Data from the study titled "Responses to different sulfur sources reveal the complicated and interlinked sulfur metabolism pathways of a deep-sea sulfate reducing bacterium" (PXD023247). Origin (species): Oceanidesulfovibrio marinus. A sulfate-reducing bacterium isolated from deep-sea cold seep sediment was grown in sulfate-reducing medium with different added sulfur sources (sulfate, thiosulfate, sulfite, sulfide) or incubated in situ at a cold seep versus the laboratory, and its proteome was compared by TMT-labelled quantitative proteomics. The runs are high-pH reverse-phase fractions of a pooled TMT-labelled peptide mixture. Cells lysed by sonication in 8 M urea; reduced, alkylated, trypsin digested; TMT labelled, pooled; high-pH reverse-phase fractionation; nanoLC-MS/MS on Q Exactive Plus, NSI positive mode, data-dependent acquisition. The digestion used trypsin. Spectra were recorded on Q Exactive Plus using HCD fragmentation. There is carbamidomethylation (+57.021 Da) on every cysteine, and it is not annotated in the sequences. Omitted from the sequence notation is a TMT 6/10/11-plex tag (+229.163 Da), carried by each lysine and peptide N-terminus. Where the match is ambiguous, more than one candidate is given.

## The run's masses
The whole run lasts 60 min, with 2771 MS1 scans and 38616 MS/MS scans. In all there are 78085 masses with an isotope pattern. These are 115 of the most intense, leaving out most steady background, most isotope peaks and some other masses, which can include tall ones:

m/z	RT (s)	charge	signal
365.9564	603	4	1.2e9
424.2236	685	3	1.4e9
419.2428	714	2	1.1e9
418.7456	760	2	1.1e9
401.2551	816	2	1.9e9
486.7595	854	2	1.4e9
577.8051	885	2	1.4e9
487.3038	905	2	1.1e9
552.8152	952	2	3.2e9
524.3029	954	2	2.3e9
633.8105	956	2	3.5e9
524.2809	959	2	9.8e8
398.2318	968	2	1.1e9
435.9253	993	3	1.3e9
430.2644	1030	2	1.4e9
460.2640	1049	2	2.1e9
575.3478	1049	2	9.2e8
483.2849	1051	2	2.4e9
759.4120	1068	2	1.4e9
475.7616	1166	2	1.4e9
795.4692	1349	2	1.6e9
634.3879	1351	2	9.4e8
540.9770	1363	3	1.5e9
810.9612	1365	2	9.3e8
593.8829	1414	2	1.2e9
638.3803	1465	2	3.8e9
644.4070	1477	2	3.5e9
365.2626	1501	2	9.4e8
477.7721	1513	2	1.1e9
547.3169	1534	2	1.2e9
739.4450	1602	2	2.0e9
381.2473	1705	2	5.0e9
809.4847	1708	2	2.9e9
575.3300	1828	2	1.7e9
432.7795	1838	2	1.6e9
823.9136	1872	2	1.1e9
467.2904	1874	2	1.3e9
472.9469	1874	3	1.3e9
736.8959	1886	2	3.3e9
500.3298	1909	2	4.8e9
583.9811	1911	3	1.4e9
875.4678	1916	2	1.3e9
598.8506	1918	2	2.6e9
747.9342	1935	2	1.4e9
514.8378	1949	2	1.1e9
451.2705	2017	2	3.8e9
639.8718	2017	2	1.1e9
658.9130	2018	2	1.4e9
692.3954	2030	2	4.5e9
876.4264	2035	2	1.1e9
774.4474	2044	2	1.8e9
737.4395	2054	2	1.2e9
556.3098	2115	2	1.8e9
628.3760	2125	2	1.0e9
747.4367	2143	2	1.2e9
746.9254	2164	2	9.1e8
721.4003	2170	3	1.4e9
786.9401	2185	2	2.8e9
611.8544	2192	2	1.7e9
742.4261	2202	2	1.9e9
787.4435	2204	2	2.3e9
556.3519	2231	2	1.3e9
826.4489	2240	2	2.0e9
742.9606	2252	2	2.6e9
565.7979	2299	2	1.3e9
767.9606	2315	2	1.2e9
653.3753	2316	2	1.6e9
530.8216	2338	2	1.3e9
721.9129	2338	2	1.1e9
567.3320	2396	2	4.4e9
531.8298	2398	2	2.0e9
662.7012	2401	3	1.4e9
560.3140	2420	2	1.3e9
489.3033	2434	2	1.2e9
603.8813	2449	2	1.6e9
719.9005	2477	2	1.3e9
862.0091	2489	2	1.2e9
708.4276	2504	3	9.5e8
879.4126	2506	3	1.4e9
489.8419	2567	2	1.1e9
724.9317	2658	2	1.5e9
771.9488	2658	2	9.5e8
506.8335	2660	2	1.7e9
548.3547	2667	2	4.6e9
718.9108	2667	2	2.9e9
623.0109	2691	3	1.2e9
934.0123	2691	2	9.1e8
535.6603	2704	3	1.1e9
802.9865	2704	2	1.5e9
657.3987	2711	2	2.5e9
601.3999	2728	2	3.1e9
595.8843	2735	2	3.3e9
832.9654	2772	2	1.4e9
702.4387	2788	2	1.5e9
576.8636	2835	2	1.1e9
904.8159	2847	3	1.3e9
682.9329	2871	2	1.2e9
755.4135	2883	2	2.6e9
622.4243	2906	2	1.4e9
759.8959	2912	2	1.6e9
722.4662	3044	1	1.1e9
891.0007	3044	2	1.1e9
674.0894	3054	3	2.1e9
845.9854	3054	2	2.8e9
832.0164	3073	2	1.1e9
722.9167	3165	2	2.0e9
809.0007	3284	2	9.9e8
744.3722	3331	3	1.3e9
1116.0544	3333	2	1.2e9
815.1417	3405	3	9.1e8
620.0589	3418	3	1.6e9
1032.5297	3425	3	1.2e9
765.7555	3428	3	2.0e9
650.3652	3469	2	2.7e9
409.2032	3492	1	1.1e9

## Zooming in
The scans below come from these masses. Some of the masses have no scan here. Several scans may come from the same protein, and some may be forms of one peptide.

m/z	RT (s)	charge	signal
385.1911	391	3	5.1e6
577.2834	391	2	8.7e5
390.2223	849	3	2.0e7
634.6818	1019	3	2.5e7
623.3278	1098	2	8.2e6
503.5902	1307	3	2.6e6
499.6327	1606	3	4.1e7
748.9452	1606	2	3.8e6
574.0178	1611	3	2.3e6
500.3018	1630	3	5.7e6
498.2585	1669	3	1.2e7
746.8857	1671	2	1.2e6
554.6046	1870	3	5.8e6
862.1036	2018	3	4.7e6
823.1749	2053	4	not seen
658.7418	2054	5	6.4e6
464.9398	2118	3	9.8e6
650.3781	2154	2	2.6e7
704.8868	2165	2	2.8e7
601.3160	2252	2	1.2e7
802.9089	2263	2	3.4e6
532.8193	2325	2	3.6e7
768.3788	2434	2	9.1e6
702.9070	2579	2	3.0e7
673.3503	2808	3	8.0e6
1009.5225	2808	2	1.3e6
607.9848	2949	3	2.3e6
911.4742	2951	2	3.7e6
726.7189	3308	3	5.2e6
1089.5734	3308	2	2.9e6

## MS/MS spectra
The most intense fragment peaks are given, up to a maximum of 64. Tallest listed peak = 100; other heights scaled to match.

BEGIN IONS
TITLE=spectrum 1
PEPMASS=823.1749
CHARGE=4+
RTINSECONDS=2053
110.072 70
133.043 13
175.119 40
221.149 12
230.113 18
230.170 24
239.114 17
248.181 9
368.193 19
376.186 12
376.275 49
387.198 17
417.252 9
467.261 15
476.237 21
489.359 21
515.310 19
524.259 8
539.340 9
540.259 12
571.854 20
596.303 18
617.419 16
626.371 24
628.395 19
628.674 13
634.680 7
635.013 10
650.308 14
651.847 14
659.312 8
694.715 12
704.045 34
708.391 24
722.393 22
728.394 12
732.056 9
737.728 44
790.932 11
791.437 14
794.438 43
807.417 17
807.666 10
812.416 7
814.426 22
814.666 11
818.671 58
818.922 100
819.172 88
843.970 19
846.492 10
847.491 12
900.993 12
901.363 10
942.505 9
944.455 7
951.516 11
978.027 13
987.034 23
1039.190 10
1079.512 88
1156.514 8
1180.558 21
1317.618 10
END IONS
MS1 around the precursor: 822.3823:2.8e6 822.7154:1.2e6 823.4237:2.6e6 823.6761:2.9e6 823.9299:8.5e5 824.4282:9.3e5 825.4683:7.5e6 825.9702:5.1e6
Top candidate: MDKPVILCGDVNTAHTPEDLTHPDR
Confidence: secure
Other contenders: none close
Source protein: Exodeoxyribonuclease III (xth, A0A6P1ZCX0)
Peaks accounted for:
m/z 175.119: y(1)
m/z 387.198: y(3)
m/z 524.259: y(4)
m/z 1079.512: y(9)
m/z 540.259: y(9)++
m/z 1180.558: y(10)
m/z 1317.618: y(11)
m/z 659.312: y(11)++
m/z 476.237: b(2)
m/z 417.252: b(3)++
m/z 515.310: b(5)++
m/z 571.854: b(6)++
m/z 628.395: b(7)++
m/z 794.438: b(10)++
m/z 843.970: b(11)++
m/z 900.993: b(12)++
m/z 951.516: b(13)++
m/z 987.034: b(14)++
m/z 704.045: b(15)+++
m/z 737.728: b(16)+++
m/z 1039.190: b(24)+++
m/z 650.308: y(11)-H2O++
m/z 942.505: b(13)-H2O++
m/z 978.027: b(14)-H2O++
m/z 818.671: parent-H2O++++
m/z 818.922: parent-NH3++++
m/z 239.114: int HT
m/z 110.072: imm(H)
m/z 133.043: imm(C(cam))
m/z 230.170: intact tag
m/z 819.172: parent-NH3++++ 13C

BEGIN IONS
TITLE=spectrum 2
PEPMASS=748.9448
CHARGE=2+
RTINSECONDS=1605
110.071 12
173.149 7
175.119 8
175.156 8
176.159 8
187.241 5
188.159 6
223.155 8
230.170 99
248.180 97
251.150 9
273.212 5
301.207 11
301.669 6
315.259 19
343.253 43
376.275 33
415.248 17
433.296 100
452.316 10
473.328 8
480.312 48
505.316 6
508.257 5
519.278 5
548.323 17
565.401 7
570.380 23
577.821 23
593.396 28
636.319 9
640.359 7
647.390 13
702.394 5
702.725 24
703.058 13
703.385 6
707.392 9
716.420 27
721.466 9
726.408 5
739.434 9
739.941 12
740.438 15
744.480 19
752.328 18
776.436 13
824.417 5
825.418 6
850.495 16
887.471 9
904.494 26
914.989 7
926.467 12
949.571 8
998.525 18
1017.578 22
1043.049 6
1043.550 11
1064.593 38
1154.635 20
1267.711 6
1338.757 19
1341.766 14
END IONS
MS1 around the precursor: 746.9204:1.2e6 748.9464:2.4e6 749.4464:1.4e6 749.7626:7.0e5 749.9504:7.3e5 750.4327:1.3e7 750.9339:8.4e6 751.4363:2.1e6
Top candidate: LHIQEVDGK
Confidence: secure
Other contenders: none close
Source protein: Restriction endonuclease subunit R (E8L03_10900, A0ABX6NGR6)
Peaks accounted for:
m/z 376.275: y(1)
m/z 433.296: y(2)
m/z 548.323: y(3)
m/z 647.390: y(4)
m/z 776.436: y(5)
m/z 904.494: y(6)
m/z 1017.578: y(7)
m/z 1154.635: y(8)
m/z 577.821: y(8)++
m/z 343.253: b(1)
m/z 480.312: b(2)
m/z 593.396: b(3)
m/z 850.495: b(5)
m/z 949.571: b(6)
m/z 1064.593: b(7)
m/z 887.471: y(6)-NH3
m/z 315.259: a(1)
m/z 452.316: a(2)
m/z 565.401: a(3)
m/z 739.941: parent-H2O++
m/z 740.438: parent-NH3++
m/z 223.155: int HI-CO
m/z 251.150: int HI
m/z 110.071: imm(H)
m/z 230.170: intact tag

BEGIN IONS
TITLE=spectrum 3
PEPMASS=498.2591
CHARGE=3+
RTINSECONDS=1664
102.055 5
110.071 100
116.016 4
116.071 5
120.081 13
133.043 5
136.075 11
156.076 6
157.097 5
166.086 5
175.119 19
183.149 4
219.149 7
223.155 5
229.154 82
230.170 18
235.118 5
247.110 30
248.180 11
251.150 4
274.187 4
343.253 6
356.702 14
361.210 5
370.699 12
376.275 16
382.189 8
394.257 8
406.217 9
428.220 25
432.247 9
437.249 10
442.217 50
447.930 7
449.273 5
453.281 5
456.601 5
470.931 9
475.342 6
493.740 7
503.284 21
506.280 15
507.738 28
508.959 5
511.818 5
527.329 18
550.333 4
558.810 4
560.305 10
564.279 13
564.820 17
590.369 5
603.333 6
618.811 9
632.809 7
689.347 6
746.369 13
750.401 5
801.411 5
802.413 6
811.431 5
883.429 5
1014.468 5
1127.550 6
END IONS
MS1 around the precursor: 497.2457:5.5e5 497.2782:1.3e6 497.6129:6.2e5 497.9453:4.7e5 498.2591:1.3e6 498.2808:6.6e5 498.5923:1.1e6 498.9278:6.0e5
Top candidate: MAQEGHMLHPL
Confidence: secure
Other contenders: none close
Source protein: Cytoplasmic protein (E8L03_02005, A0ABX6NDE2)
Peaks accounted for:
m/z 229.154: y(2)
m/z 361.210: b(1)
m/z 432.247: b(2)
m/z 560.305: b(3)
m/z 689.347: b(4)
m/z 746.369: b(5)
m/z 883.429: b(6)
m/z 442.217: b(6)++
m/z 1014.468: b(7)
m/z 507.738: b(7)++
m/z 1127.550: b(8)
m/z 564.279: b(8)++
m/z 632.809: b(9)++
m/z 223.155: int LH-CO
m/z 235.118: int HP
m/z 251.150: int LH
m/z 382.189: int HML
m/z 102.055: imm(E)
m/z 110.071: imm(H)
m/z 230.170: intact tag

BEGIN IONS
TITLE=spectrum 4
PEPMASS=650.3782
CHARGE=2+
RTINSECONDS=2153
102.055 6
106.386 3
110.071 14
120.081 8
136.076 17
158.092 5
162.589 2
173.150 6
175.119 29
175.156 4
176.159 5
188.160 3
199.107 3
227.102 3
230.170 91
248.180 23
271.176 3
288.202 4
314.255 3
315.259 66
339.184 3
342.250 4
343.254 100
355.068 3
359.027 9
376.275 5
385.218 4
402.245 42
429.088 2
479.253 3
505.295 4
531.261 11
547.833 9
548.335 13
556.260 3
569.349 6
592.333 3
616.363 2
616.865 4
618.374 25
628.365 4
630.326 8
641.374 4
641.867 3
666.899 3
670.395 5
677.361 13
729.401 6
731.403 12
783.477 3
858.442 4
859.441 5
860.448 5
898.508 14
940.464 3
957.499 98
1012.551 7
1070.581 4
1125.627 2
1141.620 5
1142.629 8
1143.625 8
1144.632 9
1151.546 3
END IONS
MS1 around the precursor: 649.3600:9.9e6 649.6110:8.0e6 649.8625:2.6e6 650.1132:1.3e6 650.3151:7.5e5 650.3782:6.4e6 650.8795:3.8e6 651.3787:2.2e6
Top candidate: IPETLDNIR
Confidence: secure
Other contenders: none close
Source protein: V-type ATP synthase subunit D (E8L03_09885, A0ABX6NF53)
Peaks accounted for:
m/z 175.119: y(1)
m/z 288.202: y(2)
m/z 402.245: y(3)
m/z 731.403: y(6)
m/z 860.448: y(7)
m/z 957.499: y(8)
m/z 479.253: y(8)++
m/z 343.254: b(1)
m/z 569.349: b(3)
m/z 670.395: b(4)
m/z 783.477: b(5)
m/z 898.508: b(6)
m/z 1012.551: b(7)
m/z 1125.627: b(8)
m/z 158.092: y(1)-NH3
m/z 271.176: y(2)-NH3
m/z 385.218: y(3)-NH3
m/z 940.464: y(8)-NH3
m/z 315.259: a(1)
m/z 641.374: parent-H2O++
m/z 641.867: parent-NH3++
m/z 199.107: int PE-CO
m/z 227.102: int PE
m/z 556.260: int PETLD
m/z 102.055: imm(E)
m/z 230.170: intact tag

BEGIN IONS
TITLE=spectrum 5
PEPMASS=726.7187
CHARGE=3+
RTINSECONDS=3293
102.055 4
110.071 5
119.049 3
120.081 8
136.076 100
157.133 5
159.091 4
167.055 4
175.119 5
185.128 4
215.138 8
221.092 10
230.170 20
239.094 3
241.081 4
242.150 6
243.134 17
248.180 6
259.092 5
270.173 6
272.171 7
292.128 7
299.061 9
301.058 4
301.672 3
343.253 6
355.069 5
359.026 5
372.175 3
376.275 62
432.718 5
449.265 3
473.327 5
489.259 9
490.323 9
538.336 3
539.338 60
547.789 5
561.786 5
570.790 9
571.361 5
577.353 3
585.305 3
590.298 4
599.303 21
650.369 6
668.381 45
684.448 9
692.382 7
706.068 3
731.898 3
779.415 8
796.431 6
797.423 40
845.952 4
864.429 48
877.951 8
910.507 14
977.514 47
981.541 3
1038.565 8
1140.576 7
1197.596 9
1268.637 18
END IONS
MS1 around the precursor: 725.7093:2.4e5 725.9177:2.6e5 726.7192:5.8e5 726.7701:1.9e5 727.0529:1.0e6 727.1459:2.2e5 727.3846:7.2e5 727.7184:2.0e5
Top candidate: LFSN(+0.98)GDLYGALEEYK
Confidence: secure
Other contenders: none close
Source protein: Tetratricopeptide repeat protein (E8L03_17325, A0ABX6NLK3)
Peaks accounted for:
m/z 376.275: y(1)
m/z 539.338: y(2)
m/z 270.173: y(2)++
m/z 668.381: y(3)
m/z 797.423: y(4)
m/z 910.507: y(5)
m/z 981.541: y(6)
m/z 1038.565: y(7)
m/z 343.253: b(1)
m/z 490.323: b(2)
m/z 577.353: b(3)
m/z 692.382: b(4)
m/z 864.429: b(6)
m/z 977.514: b(7)
m/z 1140.576: b(8)
m/z 1197.596: b(9)
m/z 1268.637: b(10)
m/z 650.369: y(3)-H2O
m/z 779.415: y(4)-H2O
m/z 157.133: int AL-CO
m/z 185.128: int AL
m/z 215.138: int LE-CO
m/z 221.092: int YG
m/z 241.081: int EE-H2O
m/z 242.150: int GAL
m/z 243.134: int LE
m/z 259.092: int EE
m/z 292.128: int YGA
m/z 372.175: int LEE
m/z 102.055: imm(E)
m/z 120.081: imm(F)
m/z 136.076: imm(Y)
m/z 230.170: intact tag

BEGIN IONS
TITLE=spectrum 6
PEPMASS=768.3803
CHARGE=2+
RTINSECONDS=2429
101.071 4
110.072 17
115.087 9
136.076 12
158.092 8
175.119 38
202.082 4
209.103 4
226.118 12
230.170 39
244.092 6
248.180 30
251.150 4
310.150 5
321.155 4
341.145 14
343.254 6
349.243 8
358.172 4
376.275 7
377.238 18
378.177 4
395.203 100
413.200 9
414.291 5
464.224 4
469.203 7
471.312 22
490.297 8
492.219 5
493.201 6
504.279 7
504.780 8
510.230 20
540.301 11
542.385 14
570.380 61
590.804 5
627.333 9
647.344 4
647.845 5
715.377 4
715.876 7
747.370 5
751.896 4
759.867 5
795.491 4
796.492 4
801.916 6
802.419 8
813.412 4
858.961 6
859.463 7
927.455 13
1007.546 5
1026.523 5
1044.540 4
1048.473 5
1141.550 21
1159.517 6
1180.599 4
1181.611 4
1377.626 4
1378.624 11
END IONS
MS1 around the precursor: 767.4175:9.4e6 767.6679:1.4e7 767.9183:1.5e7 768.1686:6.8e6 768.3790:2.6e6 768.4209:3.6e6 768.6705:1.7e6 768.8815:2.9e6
Top candidate: FYSWNVN(+0.98)GYR
Confidence: secure
Other contenders: none close
Source protein: Exodeoxyribonuclease III (xth, A0A6P1ZCX0)
Peaks accounted for:
m/z 175.119: y(1)
m/z 395.203: y(3)
m/z 510.230: y(4)
m/z 1159.517: y(9)
m/z 377.238: b(1)
m/z 540.301: b(2)
m/z 627.333: b(3)
m/z 813.412: b(4)
m/z 927.455: b(5)
m/z 1026.523: b(6)
m/z 1141.550: b(7)
m/z 158.092: y(1)-NH3
m/z 321.155: y(2)-NH3
m/z 378.177: y(3)-NH3
m/z 492.219: y(4)-H2O
m/z 493.201: y(4)-NH3
m/z 349.243: a(1)
m/z 759.867: parent-NH3++
m/z 136.076: imm(Y)
m/z 230.170: intact tag

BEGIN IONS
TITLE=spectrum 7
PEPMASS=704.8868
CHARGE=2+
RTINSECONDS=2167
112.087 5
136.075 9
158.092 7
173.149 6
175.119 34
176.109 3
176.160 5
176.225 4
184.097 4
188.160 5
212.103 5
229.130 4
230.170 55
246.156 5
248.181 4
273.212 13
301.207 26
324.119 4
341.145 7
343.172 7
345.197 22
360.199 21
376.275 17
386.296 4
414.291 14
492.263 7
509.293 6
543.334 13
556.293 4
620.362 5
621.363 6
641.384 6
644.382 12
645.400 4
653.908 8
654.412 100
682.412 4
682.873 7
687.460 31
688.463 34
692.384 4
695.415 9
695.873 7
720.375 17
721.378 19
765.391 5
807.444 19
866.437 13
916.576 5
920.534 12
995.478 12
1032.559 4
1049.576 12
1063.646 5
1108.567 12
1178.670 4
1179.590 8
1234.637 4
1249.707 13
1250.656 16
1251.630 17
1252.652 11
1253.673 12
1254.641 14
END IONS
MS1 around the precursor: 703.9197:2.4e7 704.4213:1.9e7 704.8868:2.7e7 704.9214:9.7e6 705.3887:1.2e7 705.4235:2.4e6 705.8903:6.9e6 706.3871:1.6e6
Top candidate: ALETYLENAR
Confidence: secure
Other contenders: none close
Source protein: Restriction endonuclease subunit R (E8L03_10900, A0ABX6NGR6)
Peaks accounted for:
m/z 175.119: y(1)
m/z 246.156: y(2)
m/z 360.199: y(3)
m/z 765.391: y(6)
m/z 866.437: y(7)
m/z 995.478: y(8)
m/z 1108.567: y(9)
m/z 301.207: b(1)
m/z 414.291: b(2)
m/z 543.334: b(3)
m/z 644.382: b(4)
m/z 807.444: b(5)
m/z 920.534: b(6)
m/z 1049.576: b(7)
m/z 158.092: y(1)-NH3
m/z 229.130: y(2)-NH3
m/z 343.172: y(3)-NH3
m/z 273.212: a(1)
m/z 386.296: a(2)
m/z 695.873: parent-H2O++
m/z 112.087: imm(R-NH3)
m/z 136.075: imm(Y)
m/z 230.170: intact tag

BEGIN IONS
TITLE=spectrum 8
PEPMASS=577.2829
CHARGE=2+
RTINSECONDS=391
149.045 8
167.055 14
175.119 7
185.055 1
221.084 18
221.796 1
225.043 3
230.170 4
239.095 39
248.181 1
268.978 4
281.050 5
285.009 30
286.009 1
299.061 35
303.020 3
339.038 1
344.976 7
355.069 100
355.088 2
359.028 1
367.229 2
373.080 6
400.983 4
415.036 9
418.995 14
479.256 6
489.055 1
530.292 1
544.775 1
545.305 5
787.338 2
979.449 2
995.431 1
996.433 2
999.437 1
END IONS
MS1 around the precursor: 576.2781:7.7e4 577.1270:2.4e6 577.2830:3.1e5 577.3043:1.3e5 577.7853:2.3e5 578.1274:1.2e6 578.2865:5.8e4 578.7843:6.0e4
Top candidate: HYYGNDR
Confidence: probable
Other contenders: none close
Source protein: Restriction endonuclease subunit R (E8L03_10900, A0ABX6NGR6)
Peaks accounted for:
m/z 175.119: y(1)
m/z 787.338: y(6)
m/z 367.229: b(1)
m/z 530.292: b(2)
m/z 979.449: b(6)
m/z 230.170: intact tag

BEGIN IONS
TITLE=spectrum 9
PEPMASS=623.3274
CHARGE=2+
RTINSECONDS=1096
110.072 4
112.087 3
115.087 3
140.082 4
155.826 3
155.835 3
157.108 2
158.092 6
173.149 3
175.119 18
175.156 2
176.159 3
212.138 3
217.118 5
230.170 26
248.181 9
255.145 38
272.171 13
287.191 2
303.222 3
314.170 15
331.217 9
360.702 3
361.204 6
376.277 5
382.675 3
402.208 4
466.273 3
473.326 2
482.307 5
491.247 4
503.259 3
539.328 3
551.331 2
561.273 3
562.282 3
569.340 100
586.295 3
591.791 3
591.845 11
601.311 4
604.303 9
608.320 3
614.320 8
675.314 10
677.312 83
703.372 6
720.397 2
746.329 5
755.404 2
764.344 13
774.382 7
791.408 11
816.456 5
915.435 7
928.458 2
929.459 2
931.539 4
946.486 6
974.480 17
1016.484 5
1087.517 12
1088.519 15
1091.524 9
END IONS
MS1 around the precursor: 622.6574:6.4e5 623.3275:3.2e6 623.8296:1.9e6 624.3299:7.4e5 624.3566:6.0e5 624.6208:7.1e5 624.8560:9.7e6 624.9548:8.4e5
Top candidate: TCADSPLPR
Confidence: secure
Other contenders: none close
Source protein: Glycosyltransferase (E8L03_09315, A0ABX6NET0)
Peaks accounted for:
m/z 175.119: y(1)
m/z 272.171: y(2)
m/z 482.307: y(4)
m/z 569.340: y(5)
m/z 755.404: y(7)
m/z 915.435: y(8)
m/z 331.217: b(1)
m/z 491.247: b(2)
m/z 562.282: b(3)
m/z 677.312: b(4)
m/z 764.344: b(5)
m/z 974.480: b(7)
m/z 157.108: y(1)-H2O
m/z 158.092: y(1)-NH3
m/z 255.145: y(2)-NH3
m/z 551.331: y(5)-H2O
m/z 746.329: b(5)-H2O
m/z 303.222: a(1)
m/z 946.486: a(7)
m/z 614.320: parent-H2O++
m/z 112.087: imm(R-NH3)
m/z 230.170: intact tag

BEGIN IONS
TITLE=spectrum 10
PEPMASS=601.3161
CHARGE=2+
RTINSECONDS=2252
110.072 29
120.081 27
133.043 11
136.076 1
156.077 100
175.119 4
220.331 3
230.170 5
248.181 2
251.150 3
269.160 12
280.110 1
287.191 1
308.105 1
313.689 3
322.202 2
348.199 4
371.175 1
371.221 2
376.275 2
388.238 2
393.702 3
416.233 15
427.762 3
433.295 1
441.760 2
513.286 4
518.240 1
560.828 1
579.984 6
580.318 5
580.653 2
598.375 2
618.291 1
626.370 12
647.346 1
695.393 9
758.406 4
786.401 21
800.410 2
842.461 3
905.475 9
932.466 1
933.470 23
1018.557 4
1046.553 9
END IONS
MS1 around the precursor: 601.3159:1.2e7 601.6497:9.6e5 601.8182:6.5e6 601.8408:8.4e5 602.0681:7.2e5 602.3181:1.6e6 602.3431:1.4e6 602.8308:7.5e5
Top candidate: GEPLCFIH
Confidence: secure
Other contenders: none close
Source protein: Cytoplasmic protein (E8L03_02005, A0ABX6NDE2)
Peaks accounted for:
m/z 156.077: y(1)
m/z 269.160: y(2)
m/z 393.702: y(6)++
m/z 287.191: b(1)
m/z 416.233: b(2)
m/z 513.286: b(3)
m/z 626.370: b(4)
m/z 786.401: b(5)
m/z 933.470: b(6)
m/z 1046.553: b(7)
m/z 251.150: y(2)-H2O
m/z 388.238: a(2)
m/z 598.375: a(4)
m/z 758.406: a(5)
m/z 905.475: a(6)
m/z 1018.557: a(7)
m/z 280.110: int CF-CO
m/z 308.105: int CF
m/z 371.175: int PLC
m/z 518.240: int PLCF
m/z 110.072: imm(H)
m/z 120.081: imm(F)
m/z 133.043: imm(C(cam))
m/z 230.170: intact tag

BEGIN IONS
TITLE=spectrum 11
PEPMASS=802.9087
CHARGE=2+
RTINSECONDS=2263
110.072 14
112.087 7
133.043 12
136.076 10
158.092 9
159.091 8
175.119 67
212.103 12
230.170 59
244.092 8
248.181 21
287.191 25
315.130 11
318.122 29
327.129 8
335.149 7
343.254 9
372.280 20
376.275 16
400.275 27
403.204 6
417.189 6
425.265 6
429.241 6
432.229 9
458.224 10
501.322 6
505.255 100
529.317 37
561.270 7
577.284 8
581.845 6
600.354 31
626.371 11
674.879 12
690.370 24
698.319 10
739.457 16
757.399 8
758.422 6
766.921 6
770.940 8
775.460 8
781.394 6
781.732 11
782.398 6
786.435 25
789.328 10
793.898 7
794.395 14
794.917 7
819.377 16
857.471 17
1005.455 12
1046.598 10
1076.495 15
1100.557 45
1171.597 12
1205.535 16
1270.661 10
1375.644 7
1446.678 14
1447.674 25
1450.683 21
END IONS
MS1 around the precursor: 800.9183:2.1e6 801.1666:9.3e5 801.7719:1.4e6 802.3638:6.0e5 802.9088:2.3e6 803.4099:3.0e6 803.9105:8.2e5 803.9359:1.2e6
Top candidate: GIEAWAQDAVCR
Confidence: secure
Other contenders: none close
Source protein: Glycosyltransferase (E8L03_09315, A0ABX6NET0)
Peaks accounted for:
m/z 175.119: y(1)
m/z 335.149: y(2)
m/z 505.255: y(4)
m/z 819.377: y(7)
m/z 1005.455: y(8)
m/z 1076.495: y(9)
m/z 1205.535: y(10)
m/z 287.191: b(1)
m/z 400.275: b(2)
m/z 529.317: b(3)
m/z 600.354: b(4)
m/z 786.435: b(5)
m/z 857.471: b(6)
m/z 1100.557: b(8)
m/z 1171.597: b(9)
m/z 1270.661: b(10)
m/z 158.092: y(1)-NH3
m/z 318.122: y(2)-NH3
m/z 417.189: y(3)-NH3
m/z 372.280: a(2)
m/z 501.322: a(3)
m/z 793.898: parent-H2O++
m/z 794.395: parent-NH3++
m/z 244.092: int QD
m/z 315.130: int AQD
m/z 112.087: imm(R-NH3)
m/z 133.043: imm(C(cam))
m/z 159.091: imm(W)
m/z 230.170: intact tag

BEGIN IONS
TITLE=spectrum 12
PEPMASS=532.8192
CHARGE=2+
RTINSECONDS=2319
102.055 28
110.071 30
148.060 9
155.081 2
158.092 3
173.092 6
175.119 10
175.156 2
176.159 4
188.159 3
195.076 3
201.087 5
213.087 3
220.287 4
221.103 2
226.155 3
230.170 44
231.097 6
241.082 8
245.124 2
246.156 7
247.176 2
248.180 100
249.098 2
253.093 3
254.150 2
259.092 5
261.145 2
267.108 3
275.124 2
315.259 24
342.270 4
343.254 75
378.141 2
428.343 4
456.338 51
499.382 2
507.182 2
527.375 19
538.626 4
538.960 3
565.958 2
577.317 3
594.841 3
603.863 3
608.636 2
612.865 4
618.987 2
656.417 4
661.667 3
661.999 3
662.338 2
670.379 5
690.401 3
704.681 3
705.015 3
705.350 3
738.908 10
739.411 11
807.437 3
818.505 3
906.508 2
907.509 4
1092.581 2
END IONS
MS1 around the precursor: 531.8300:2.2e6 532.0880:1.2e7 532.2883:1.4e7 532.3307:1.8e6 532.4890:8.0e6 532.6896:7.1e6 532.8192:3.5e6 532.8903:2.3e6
Top candidate: AFELLSR
Confidence: outside chance
Other contenders: none close
Source protein: Tetratricopeptide repeat protein (DQK91_03965, A0A6P1ZN43), if the peptide is right
Peaks accounted for:
m/z 175.119: y(1)
m/z 577.317: b(3)
m/z 690.401: b(4)
m/z 158.092: y(1)-NH3
m/z 245.124: y(2)-NH3
m/z 102.055: imm(E)
m/z 230.170: intact tag

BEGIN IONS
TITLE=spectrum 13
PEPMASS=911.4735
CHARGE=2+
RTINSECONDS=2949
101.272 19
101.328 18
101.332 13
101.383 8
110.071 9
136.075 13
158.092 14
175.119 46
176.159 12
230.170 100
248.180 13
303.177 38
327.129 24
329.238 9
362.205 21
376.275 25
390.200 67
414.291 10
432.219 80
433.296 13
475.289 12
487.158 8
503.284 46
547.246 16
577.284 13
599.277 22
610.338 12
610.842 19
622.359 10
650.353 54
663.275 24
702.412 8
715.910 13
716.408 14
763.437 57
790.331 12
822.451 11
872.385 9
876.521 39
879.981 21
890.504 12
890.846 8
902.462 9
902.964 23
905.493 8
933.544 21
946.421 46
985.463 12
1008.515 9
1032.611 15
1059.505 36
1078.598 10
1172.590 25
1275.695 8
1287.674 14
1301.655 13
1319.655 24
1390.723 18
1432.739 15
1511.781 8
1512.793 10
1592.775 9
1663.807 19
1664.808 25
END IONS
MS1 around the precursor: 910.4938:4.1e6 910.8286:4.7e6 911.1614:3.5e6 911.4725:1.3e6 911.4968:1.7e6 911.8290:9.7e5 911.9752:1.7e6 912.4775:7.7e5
Top candidate: CLFLLGVNEDEAGR
Confidence: secure
Other contenders: none close
Source protein: Restriction endonuclease subunit R (E8L03_10900, A0ABX6NGR6)
Peaks accounted for:
m/z 175.119: y(1)
m/z 303.177: y(3)
m/z 432.219: y(4)
m/z 547.246: y(5)
m/z 790.331: y(7)
m/z 946.421: y(9)
m/z 1059.505: y(10)
m/z 1172.590: y(11)
m/z 1319.655: y(12)
m/z 1432.739: y(13)
m/z 390.200: b(1)
m/z 503.284: b(2)
m/z 650.353: b(3)
m/z 763.437: b(4)
m/z 876.521: b(5)
m/z 933.544: b(6)
m/z 1032.611: b(7)
m/z 1275.695: b(9)
m/z 1390.723: b(10)
m/z 158.092: y(1)-NH3
m/z 1301.655: y(12)-H2O
m/z 362.205: a(1)
m/z 475.289: a(2)
m/z 622.359: a(3)
m/z 902.462: parent-H2O++
m/z 902.964: parent-NH3++
m/z 230.170: intact tag

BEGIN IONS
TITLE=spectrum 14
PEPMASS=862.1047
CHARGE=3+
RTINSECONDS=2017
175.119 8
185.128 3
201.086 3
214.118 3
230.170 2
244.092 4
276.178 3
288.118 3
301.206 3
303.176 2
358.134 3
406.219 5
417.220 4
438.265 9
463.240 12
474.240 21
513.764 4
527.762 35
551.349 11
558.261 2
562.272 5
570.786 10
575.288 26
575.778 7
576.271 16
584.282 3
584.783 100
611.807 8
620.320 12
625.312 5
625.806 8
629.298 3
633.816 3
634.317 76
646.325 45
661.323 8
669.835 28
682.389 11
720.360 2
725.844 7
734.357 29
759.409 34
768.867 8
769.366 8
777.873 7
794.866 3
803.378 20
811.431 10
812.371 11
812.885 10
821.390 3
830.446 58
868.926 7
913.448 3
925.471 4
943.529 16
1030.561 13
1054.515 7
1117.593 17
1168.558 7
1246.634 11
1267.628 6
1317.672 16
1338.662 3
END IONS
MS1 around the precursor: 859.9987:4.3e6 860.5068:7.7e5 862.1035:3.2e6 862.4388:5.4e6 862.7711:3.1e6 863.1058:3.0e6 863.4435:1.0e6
Top candidate: AHLMENENVAESSIAIATGNQR
Confidence: secure
Other contenders: none close
Source protein: Restriction endonuclease subunit R (E8L03_10900, A0ABX6NGR6)
Peaks accounted for:
m/z 175.119: y(1)
m/z 303.176: y(2)
m/z 417.220: y(3)
m/z 474.240: y(4)
m/z 575.288: y(5)
m/z 646.325: y(6)
m/z 759.409: y(7)
m/z 830.446: y(8)
m/z 943.529: y(9)
m/z 1030.561: y(10)
m/z 1117.593: y(11)
m/z 1246.634: y(12)
m/z 1317.672: y(13)
m/z 301.206: b(1)
m/z 438.265: b(2)
m/z 551.349: b(3)
m/z 276.178: b(3)++
m/z 682.389: b(4)
m/z 811.431: b(5)
m/z 406.219: b(5)++
m/z 925.471: b(6)
m/z 463.240: b(6)++
m/z 1054.515: b(7)
m/z 527.762: b(7)++
m/z 1168.558: b(8)
m/z 584.783: b(8)++
m/z 1267.628: b(9)
m/z 634.317: b(9)++
m/z 1338.662: b(10)
m/z 669.835: b(10)++
m/z 734.357: b(11)++
m/z 777.873: b(12)++
m/z 821.390: b(13)++
m/z 913.448: b(15)++
m/z 558.261: y(5)-NH3
m/z 629.298: y(6)-NH3
m/z 575.778: b(8)-H2O++
m/z 576.271: b(8)-NH3++
m/z 625.312: b(9)-H2O++
m/z 625.806: b(9)-NH3++
m/z 661.323: b(10)-NH3++
m/z 725.844: b(11)-NH3++
m/z 768.867: b(12)-H2O++
m/z 769.366: b(12)-NH3++
m/z 868.926: b(14)-H2O++
m/z 185.128: int IA
m/z 201.086: int AE
m/z 214.118: int NV
m/z 244.092: int EN
m/z 288.118: int AES
m/z 358.134: int NEN
m/z 230.170: intact tag

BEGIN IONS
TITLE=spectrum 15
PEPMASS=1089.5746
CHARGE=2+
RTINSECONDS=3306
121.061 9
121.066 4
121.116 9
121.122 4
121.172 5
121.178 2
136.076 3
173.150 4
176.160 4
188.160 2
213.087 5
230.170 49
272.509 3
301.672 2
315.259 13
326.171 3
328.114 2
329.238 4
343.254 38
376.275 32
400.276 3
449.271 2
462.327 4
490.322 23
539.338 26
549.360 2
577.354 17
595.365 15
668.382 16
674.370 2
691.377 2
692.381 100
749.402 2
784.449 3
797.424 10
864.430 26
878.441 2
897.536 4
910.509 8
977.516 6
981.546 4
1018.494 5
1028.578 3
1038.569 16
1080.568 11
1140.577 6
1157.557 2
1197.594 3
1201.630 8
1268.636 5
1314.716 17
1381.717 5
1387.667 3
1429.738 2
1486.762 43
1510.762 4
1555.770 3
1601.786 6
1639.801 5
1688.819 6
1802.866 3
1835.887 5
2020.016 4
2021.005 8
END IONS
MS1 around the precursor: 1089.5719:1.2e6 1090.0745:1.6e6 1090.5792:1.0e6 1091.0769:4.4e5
Same neutral mass as scan 5, in a different charge state and at about the same time. Recurring here: that scan's b(10), y(1), y(2), y(3), y(4), y(5), y(6) and y(7).
Top candidate: LFSN(+0.98)GDLYGALEEYK
Confidence: secure
Other contenders: none close
Source protein: Tetratricopeptide repeat protein (E8L03_17325, A0ABX6NLK3)
Peaks accounted for:
m/z 376.275: y(1)
m/z 539.338: y(2)
m/z 668.382: y(3)
m/z 797.424: y(4)
m/z 910.509: y(5)
m/z 981.546: y(6)
m/z 1038.569: y(7)
m/z 1201.630: y(8)
m/z 1314.716: y(9)
m/z 1429.738: y(10)
m/z 1486.762: y(11)
m/z 1601.786: y(12)
m/z 1688.819: y(13)
m/z 1835.887: y(14)
m/z 343.254: b(1)
m/z 490.322: b(2)
m/z 577.354: b(3)
m/z 692.381: b(4)
m/z 749.402: b(5)
m/z 864.430: b(6)
m/z 977.516: b(7)
m/z 1140.577: b(8)
m/z 1197.594: b(9)
m/z 1268.636: b(10)
m/z 1381.717: b(11)
m/z 1510.762: b(12)
m/z 1639.801: b(13)
m/z 1802.866: b(14)
m/z 674.370: b(4)-H2O
m/z 315.259: a(1)
m/z 462.327: a(2)
m/z 549.360: a(3)
m/z 1080.568: parent-H2O++
m/z 136.076: imm(Y)
m/z 230.170: intact tag

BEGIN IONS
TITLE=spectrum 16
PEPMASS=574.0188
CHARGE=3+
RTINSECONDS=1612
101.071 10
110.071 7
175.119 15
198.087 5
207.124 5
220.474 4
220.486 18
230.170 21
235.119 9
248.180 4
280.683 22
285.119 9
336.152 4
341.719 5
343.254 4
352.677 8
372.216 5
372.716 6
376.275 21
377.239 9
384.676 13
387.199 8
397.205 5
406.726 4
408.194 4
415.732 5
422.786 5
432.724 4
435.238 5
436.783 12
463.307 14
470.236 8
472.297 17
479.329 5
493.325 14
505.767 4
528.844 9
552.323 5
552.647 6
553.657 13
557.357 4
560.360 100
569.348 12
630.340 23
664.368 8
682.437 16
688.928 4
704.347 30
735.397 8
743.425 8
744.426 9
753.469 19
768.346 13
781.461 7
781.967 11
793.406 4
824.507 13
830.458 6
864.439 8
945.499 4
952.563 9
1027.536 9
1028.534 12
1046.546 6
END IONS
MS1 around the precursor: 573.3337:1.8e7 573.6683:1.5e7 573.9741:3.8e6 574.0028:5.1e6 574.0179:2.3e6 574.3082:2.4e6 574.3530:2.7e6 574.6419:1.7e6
Top candidate: DKGLIAGACK
Confidence: probable
Other contenders: none close
Source protein: Cytoplasmic protein (E8L03_02005, A0ABX6NDE2)
Peaks accounted for:
m/z 376.275: y(1)
m/z 664.368: y(4)
m/z 735.397: y(5)
m/z 436.783: b(4)++
m/z 493.325: b(5)++
m/z 528.844: b(6)++
m/z 557.357: b(7)++
m/z 230.170: intact tag
Another precursor seems to contribute: GAGTNLSGGTIPSK/3 at m/z 573.33, with y(2) 463.307, y(3) 560.360, b(5) 630.340, b(6) 743.425, b(7) 830.458

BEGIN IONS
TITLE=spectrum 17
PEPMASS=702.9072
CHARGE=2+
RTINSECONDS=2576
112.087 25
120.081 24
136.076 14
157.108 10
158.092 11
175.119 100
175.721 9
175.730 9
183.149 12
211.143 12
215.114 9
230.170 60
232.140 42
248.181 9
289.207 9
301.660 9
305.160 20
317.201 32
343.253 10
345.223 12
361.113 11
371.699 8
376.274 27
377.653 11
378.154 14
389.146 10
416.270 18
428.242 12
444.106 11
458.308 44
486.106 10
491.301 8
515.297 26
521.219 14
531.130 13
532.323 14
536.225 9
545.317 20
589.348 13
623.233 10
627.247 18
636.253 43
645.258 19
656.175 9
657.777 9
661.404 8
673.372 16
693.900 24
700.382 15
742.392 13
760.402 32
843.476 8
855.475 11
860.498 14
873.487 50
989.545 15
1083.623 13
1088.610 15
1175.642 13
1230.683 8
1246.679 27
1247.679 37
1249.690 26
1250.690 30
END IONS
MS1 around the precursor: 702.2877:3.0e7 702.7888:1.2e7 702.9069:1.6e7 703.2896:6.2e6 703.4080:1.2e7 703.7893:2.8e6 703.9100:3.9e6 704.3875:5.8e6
Top candidate: SVEQSLPLFR
Confidence: secure
Other contenders: none close
Source protein: Tetratricopeptide repeat protein (E8L03_17325, A0ABX6NLK3)
Peaks accounted for:
m/z 175.119: y(1)
m/z 532.323: y(4)
m/z 860.498: y(7)
m/z 989.545: y(8)
m/z 1088.610: y(9)
m/z 317.201: b(1)
m/z 416.270: b(2)
m/z 545.317: b(3)
m/z 673.372: b(4)
m/z 760.402: b(5)
m/z 873.487: b(6)
m/z 1083.623: b(8)
m/z 1230.683: b(9)
m/z 157.108: y(1)-H2O
m/z 158.092: y(1)-NH3
m/z 305.160: y(2)-NH3
m/z 515.297: y(4)-NH3
m/z 843.476: y(7)-NH3
m/z 742.392: b(5)-H2O
m/z 855.475: b(6)-H2O
m/z 289.207: a(1)
m/z 693.900: parent-H2O++
m/z 183.149: int LP-CO
m/z 211.143: int LP
m/z 112.087: imm(R-NH3)
m/z 120.081: imm(F)
m/z 230.170: intact tag

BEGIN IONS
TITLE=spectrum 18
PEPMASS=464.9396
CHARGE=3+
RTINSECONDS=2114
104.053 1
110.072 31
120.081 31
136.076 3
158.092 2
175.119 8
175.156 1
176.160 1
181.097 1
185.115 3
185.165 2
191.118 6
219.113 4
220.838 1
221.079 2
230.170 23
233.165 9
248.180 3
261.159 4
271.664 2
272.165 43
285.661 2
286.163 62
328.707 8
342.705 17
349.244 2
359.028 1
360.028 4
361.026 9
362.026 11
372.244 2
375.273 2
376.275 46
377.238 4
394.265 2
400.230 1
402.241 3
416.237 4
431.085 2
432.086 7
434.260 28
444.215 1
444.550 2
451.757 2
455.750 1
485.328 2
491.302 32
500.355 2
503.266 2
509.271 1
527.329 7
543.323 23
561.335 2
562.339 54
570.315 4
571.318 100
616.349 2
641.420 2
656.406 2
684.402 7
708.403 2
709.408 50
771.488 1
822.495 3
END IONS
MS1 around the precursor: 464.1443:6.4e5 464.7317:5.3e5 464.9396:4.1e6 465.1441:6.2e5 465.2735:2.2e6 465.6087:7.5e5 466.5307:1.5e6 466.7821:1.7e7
Top candidate: FGHIFADK
Confidence: secure
Other contenders: none close
Source protein: Tetratricopeptide repeat protein (E8L03_17325, A0ABX6NLK3)
Peaks accounted for:
m/z 376.275: y(1)
m/z 491.302: y(2)
m/z 562.339: y(3)
m/z 709.408: y(4)
m/z 822.495: y(5)
m/z 377.238: b(1)
m/z 434.260: b(2)
m/z 571.318: b(3)
m/z 286.163: b(3)++
m/z 684.402: b(4)
m/z 342.705: b(4)++
m/z 416.237: b(5)++
m/z 451.757: b(6)++
m/z 509.271: b(7)++
m/z 349.244: a(1)
m/z 543.323: a(3)
m/z 656.406: a(4)
m/z 191.118: int FA-CO
m/z 219.113: int FA
m/z 233.165: int IF-CO
m/z 261.159: int IF
m/z 110.072: imm(H)
m/z 120.081: imm(F)
m/z 230.170: intact tag

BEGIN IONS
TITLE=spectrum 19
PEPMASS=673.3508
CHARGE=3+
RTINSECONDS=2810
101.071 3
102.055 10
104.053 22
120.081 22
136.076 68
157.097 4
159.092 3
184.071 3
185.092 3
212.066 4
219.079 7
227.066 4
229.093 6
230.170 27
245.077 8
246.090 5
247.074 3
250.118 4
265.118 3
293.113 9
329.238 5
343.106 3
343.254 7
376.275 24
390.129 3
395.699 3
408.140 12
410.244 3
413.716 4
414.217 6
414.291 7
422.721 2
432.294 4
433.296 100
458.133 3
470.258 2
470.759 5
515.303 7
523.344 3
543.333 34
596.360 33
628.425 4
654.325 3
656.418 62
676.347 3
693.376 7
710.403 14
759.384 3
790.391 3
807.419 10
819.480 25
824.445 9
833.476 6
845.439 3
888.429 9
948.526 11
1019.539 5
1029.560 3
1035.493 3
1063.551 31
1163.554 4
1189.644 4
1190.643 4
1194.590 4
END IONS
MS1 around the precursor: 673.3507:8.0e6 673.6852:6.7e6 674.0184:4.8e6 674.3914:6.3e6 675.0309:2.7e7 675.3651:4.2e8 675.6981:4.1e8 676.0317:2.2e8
Top candidate: LAEIYEDMNNYGK
Confidence: secure
Other contenders: none close
Source protein: Tetratricopeptide repeat protein (DQK91_03965, A0A6P1ZN43)
Peaks accounted for:
m/z 376.275: y(1)
m/z 433.296: y(2)
m/z 596.360: y(3)
m/z 710.403: y(4)
m/z 824.445: y(5)
m/z 343.254: b(1)
m/z 414.291: b(2)
m/z 543.333: b(3)
m/z 656.418: b(4)
m/z 819.480: b(5)
m/z 948.526: b(6)
m/z 1063.551: b(7)
m/z 1194.590: b(8)
m/z 693.376: y(4)-NH3
m/z 807.419: y(5)-NH3
m/z 628.425: a(4)
m/z 219.079: int DM-CO
m/z 227.066: int ED-H2O
m/z 229.093: int NN
m/z 245.077: int ED
m/z 246.090: int MN
m/z 247.074: int DM
m/z 265.118: int YE-CO
m/z 293.113: int YE
m/z 390.129: int YED-H2O
m/z 408.140: int YED
m/z 102.055: imm(E)
m/z 104.053: imm(M)
m/z 136.076: imm(Y)
m/z 230.170: intact tag

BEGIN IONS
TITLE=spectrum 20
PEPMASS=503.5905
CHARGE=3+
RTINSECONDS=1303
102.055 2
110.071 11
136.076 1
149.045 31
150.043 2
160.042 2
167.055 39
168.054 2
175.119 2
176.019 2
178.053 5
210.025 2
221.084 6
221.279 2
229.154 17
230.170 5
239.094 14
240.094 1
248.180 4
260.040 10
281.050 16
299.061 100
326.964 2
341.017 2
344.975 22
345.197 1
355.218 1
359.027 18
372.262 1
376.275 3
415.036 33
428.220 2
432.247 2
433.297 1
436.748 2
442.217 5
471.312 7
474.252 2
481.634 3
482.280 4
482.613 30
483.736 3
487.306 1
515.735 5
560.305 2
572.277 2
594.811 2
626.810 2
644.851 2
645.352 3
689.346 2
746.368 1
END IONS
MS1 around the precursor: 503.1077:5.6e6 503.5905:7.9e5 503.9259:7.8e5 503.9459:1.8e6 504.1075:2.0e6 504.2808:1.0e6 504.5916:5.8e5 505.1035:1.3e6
Compared with scan 3, the neutral mass is about 15.99 Da heavier. Shared peaks include that scan's b(2), b(3), b(4), b(5), b(6)++ and y(2). Moved by the same mass, divided by the ion's charge: scan 3's b(7)++ to 515.735, b(8)++ to 572.277.
Top candidate: MAQEGHM(+15.99)LHPL
Confidence: probable
Other contenders: none close
Source protein: Cytoplasmic protein (E8L03_02005, A0ABX6NDE2)
Peaks accounted for:
m/z 229.154: y(2)
m/z 432.247: b(2)
m/z 560.305: b(3)
m/z 689.346: b(4)
m/z 746.368: b(5)
m/z 442.217: b(6)++
m/z 515.735: b(7)++
m/z 572.277: b(8)++
m/z 102.055: imm(E)
m/z 110.071: imm(H)
m/z 230.170: intact tag

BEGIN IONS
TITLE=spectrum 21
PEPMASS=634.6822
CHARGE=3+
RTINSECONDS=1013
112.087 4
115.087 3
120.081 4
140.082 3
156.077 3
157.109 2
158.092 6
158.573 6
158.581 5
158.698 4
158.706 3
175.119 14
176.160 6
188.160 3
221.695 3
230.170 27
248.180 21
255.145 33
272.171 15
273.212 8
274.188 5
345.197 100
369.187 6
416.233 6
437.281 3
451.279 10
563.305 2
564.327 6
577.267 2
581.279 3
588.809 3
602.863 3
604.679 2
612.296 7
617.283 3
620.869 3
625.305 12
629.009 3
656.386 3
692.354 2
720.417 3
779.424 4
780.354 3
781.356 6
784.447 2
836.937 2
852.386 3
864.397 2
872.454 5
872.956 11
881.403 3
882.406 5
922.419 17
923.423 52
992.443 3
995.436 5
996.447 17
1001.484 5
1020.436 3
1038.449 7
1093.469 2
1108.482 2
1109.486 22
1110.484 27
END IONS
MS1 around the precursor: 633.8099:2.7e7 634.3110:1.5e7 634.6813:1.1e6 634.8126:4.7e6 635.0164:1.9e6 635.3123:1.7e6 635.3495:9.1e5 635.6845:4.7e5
Top candidate: DAQKPELAQQCR
Confidence: secure
Other contenders: none close
Source protein: Tetratricopeptide repeat protein (DQK91_03965, A0A6P1ZN43)
Peaks accounted for:
m/z 175.119: y(1)
m/z 1001.484: y(8)
m/z 779.424: y(11)++
m/z 345.197: b(1)
m/z 416.233: b(2)
m/z 451.279: b(4)++
m/z 564.327: b(6)++
m/z 620.869: b(7)++
m/z 656.386: b(8)++
m/z 720.417: b(9)++
m/z 784.447: b(10)++
m/z 157.109: y(1)-H2O
m/z 158.092: y(1)-NH3
m/z 629.009: parent-NH3+++
m/z 112.087: imm(R-NH3)
m/z 230.170: intact tag

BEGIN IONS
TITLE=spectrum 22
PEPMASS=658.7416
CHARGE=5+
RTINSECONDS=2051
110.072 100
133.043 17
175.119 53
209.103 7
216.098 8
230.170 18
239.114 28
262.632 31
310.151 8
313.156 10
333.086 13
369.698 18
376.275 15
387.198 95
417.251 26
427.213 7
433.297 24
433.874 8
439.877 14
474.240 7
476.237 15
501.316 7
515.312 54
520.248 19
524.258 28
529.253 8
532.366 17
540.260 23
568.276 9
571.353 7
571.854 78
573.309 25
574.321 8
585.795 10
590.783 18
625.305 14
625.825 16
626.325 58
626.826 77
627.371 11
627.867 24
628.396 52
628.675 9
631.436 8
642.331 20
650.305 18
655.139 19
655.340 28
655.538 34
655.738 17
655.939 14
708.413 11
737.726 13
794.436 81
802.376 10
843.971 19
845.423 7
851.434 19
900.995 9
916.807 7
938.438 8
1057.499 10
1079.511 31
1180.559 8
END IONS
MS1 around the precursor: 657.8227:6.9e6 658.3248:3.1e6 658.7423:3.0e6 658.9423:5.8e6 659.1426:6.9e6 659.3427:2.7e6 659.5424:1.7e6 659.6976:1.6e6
Same neutral mass as scan 1, at another charge and at about the same time. The peaks in common include scan 1's b(12)++, b(16)+++, y(1), y(3), y(4), y(9), y(9)++ and y(10).
Top candidate: MDKPVILCGDVNTAHTPEDLTHPDR
Confidence: secure
Other contenders: none close
Source protein: Exodeoxyribonuclease III (xth, A0A6P1ZCX0)
Peaks accounted for:
m/z 175.119: y(1)
m/z 387.198: y(3)
m/z 524.258: y(4)
m/z 262.632: y(4)++
m/z 625.305: y(5)
m/z 313.156: y(5)++
m/z 369.698: y(6)++
m/z 427.213: y(7)++
m/z 1079.511: y(9)
m/z 540.260: y(9)++
m/z 1180.559: y(10)
m/z 590.783: y(10)++
m/z 439.877: y(11)+++
m/z 802.376: y(14)++
m/z 568.276: y(15)+++
m/z 476.237: b(2)
m/z 417.251: b(3)++
m/z 515.312: b(5)++
m/z 571.854: b(6)++
m/z 628.396: b(7)++
m/z 708.413: b(8)++
m/z 794.436: b(10)++
m/z 843.971: b(11)++
m/z 900.995: b(12)++
m/z 737.726: b(16)+++
m/z 851.434: b(19)+++
m/z 650.305: y(11)-H2O++
m/z 655.139: parent-H2O^5
m/z 655.340: parent-NH3^5
m/z 209.103: int AH
m/z 216.098: int NT
m/z 239.114: int HT
m/z 310.151: int TAH
m/z 333.086: int CGD
m/z 110.072: imm(H)
m/z 133.043: imm(C(cam))
m/z 230.170: intact tag
m/z 655.538: parent-NH3^5 13C
m/z 655.738: parent-NH3^5 13C2
m/z 655.939: parent-NH3^5 13C3

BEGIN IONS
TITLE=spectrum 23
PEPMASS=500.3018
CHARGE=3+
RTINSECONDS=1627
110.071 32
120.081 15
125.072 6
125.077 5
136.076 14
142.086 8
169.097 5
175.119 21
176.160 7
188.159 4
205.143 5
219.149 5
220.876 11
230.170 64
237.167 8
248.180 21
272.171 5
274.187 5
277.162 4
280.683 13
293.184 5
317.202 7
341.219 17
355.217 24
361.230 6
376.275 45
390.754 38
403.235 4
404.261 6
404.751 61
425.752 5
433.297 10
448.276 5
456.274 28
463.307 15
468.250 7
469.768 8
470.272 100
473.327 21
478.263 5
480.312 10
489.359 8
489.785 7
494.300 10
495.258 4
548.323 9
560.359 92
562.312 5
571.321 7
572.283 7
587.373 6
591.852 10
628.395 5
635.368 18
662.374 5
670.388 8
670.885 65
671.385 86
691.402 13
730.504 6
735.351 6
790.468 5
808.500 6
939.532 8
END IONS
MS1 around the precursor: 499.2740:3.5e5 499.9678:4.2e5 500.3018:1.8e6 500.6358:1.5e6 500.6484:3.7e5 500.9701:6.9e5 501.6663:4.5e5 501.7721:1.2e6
Top candidate: LHIQEVDGK picked at isotope +2
Confidence: favoured
Other contenders: none close
Source protein: Restriction endonuclease subunit R (E8L03_10900, A0ABX6NGR6), if the peptide is right
Peaks accounted for:
m/z 376.275: y(1)
m/z 433.297: y(2)
m/z 548.323: y(3)
m/z 480.312: b(2)
m/z 361.230: b(4)++
m/z 425.752: b(5)++
m/z 110.071: imm(H)
m/z 230.170: intact tag

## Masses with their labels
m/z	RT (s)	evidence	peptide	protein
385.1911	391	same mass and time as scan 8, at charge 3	HYYGNDR	Restriction endonuclease subunit R (A0ABX6NGR6)
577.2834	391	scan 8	HYYGNDR	Restriction endonuclease subunit R (A0ABX6NGR6)
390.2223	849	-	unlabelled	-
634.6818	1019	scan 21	DAQKPELAQQCR	Tetratricopeptide repeat protein (A0A6P1ZN43)
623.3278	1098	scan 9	TCADSPLPR	Glycosyltransferase (A0ABX6NET0)
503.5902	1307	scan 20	MAQEGHM(+15.99)LHPL	Cytoplasmic protein (A0ABX6NDE2)
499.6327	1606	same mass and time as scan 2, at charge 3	LHIQEVDGK	Restriction endonuclease subunit R (A0ABX6NGR6)
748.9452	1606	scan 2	LHIQEVDGK	Restriction endonuclease subunit R (A0ABX6NGR6)
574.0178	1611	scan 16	DKGLIAGACK	Cytoplasmic protein (A0ABX6NDE2)
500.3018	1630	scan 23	LHIQEVDGK picked at isotope +2 (uncertain)	Restriction endonuclease subunit R (A0ABX6NGR6), if the peptide is right
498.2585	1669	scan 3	MAQEGHMLHPL	Cytoplasmic protein (A0ABX6NDE2)
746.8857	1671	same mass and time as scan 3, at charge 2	MAQEGHMLHPL	Cytoplasmic protein (A0ABX6NDE2)
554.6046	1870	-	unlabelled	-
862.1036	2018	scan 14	AHLMENENVAESSIAIATGNQR	Restriction endonuclease subunit R (A0ABX6NGR6)
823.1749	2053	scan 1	MDKPVILCGDVNTAHTPEDLTHPDR	xth
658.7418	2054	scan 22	MDKPVILCGDVNTAHTPEDLTHPDR	xth
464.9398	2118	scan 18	FGHIFADK	Tetratricopeptide repeat protein (A0ABX6NLK3)
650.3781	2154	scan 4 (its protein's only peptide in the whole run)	IPETLDNIR	V-type ATP synthase subunit D (A0ABX6NF53) (rests on one peptide)
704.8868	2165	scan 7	ALETYLENAR	Restriction endonuclease subunit R (A0ABX6NGR6)
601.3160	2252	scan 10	GEPLCFIH	Cytoplasmic protein (A0ABX6NDE2)
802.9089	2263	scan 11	GIEAWAQDAVCR	Glycosyltransferase (A0ABX6NET0)
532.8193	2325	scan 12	AFELLSR (only a guess)	Tetratricopeptide repeat protein (A0A6P1ZN43), if the peptide is right
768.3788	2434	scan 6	FYSWNVN(+0.98)GYR	xth
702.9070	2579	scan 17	SVEQSLPLFR	Tetratricopeptide repeat protein (A0ABX6NLK3)
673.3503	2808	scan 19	LAEIYEDMNNYGK	Tetratricopeptide repeat protein (A0A6P1ZN43)
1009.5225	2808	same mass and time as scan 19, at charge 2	LAEIYEDMNNYGK	Tetratricopeptide repeat protein (A0A6P1ZN43)
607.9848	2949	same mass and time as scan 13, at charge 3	CLFLLGVNEDEAGR	Restriction endonuclease subunit R (A0ABX6NGR6)
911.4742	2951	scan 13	CLFLLGVNEDEAGR	Restriction endonuclease subunit R (A0ABX6NGR6)
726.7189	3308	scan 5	LFSN(+0.98)GDLYGALEEYK	Tetratricopeptide repeat protein (A0ABX6NLK3)
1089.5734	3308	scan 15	LFSN(+0.98)GDLYGALEEYK	Tetratricopeptide repeat protein (A0ABX6NLK3)

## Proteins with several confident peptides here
- Scans 1, 6 and 22: 2 peptides of Exodeoxyribonuclease III (xth, A0A6P1ZCX0). These scans cover residues 6-15 and 142-166 of its 259 residues.
- Scans 2, 7, 8, 13 and 14: 5 peptides of Restriction endonuclease subunit R (E8L03_10900, A0ABX6NGR6). These scans cover residues 14-23, 324-345, 496-504, 754-760 and 854-867 of its 878 residues. Scan 23 may belong here too.
- Scans 3, 10, 16 and 20: 3 peptides of Cytoplasmic protein (E8L03_02005, A0ABX6NDE2). These scans cover residues 11-18, 48-58 and 64-73 of its 115 residues.
- Scans 5, 15, 17 and 18: 3 peptides of Tetratricopeptide repeat protein (E8L03_17325, A0ABX6NLK3). These scans cover residues 182-189, 494-503 and 568-582 of its 792 residues.
- Scans 9 and 11: 2 peptides of Glycosyltransferase (E8L03_09315, A0ABX6NET0). These scans cover residues 119-127 and 352-363 of its 370 residues.
- Scans 19 and 21: 2 peptides of Tetratricopeptide repeat protein (DQK91_03965, A0A6P1ZN43). These scans cover residues 125-137 and 186-197 of its 280 residues. Scan 12 may belong here too.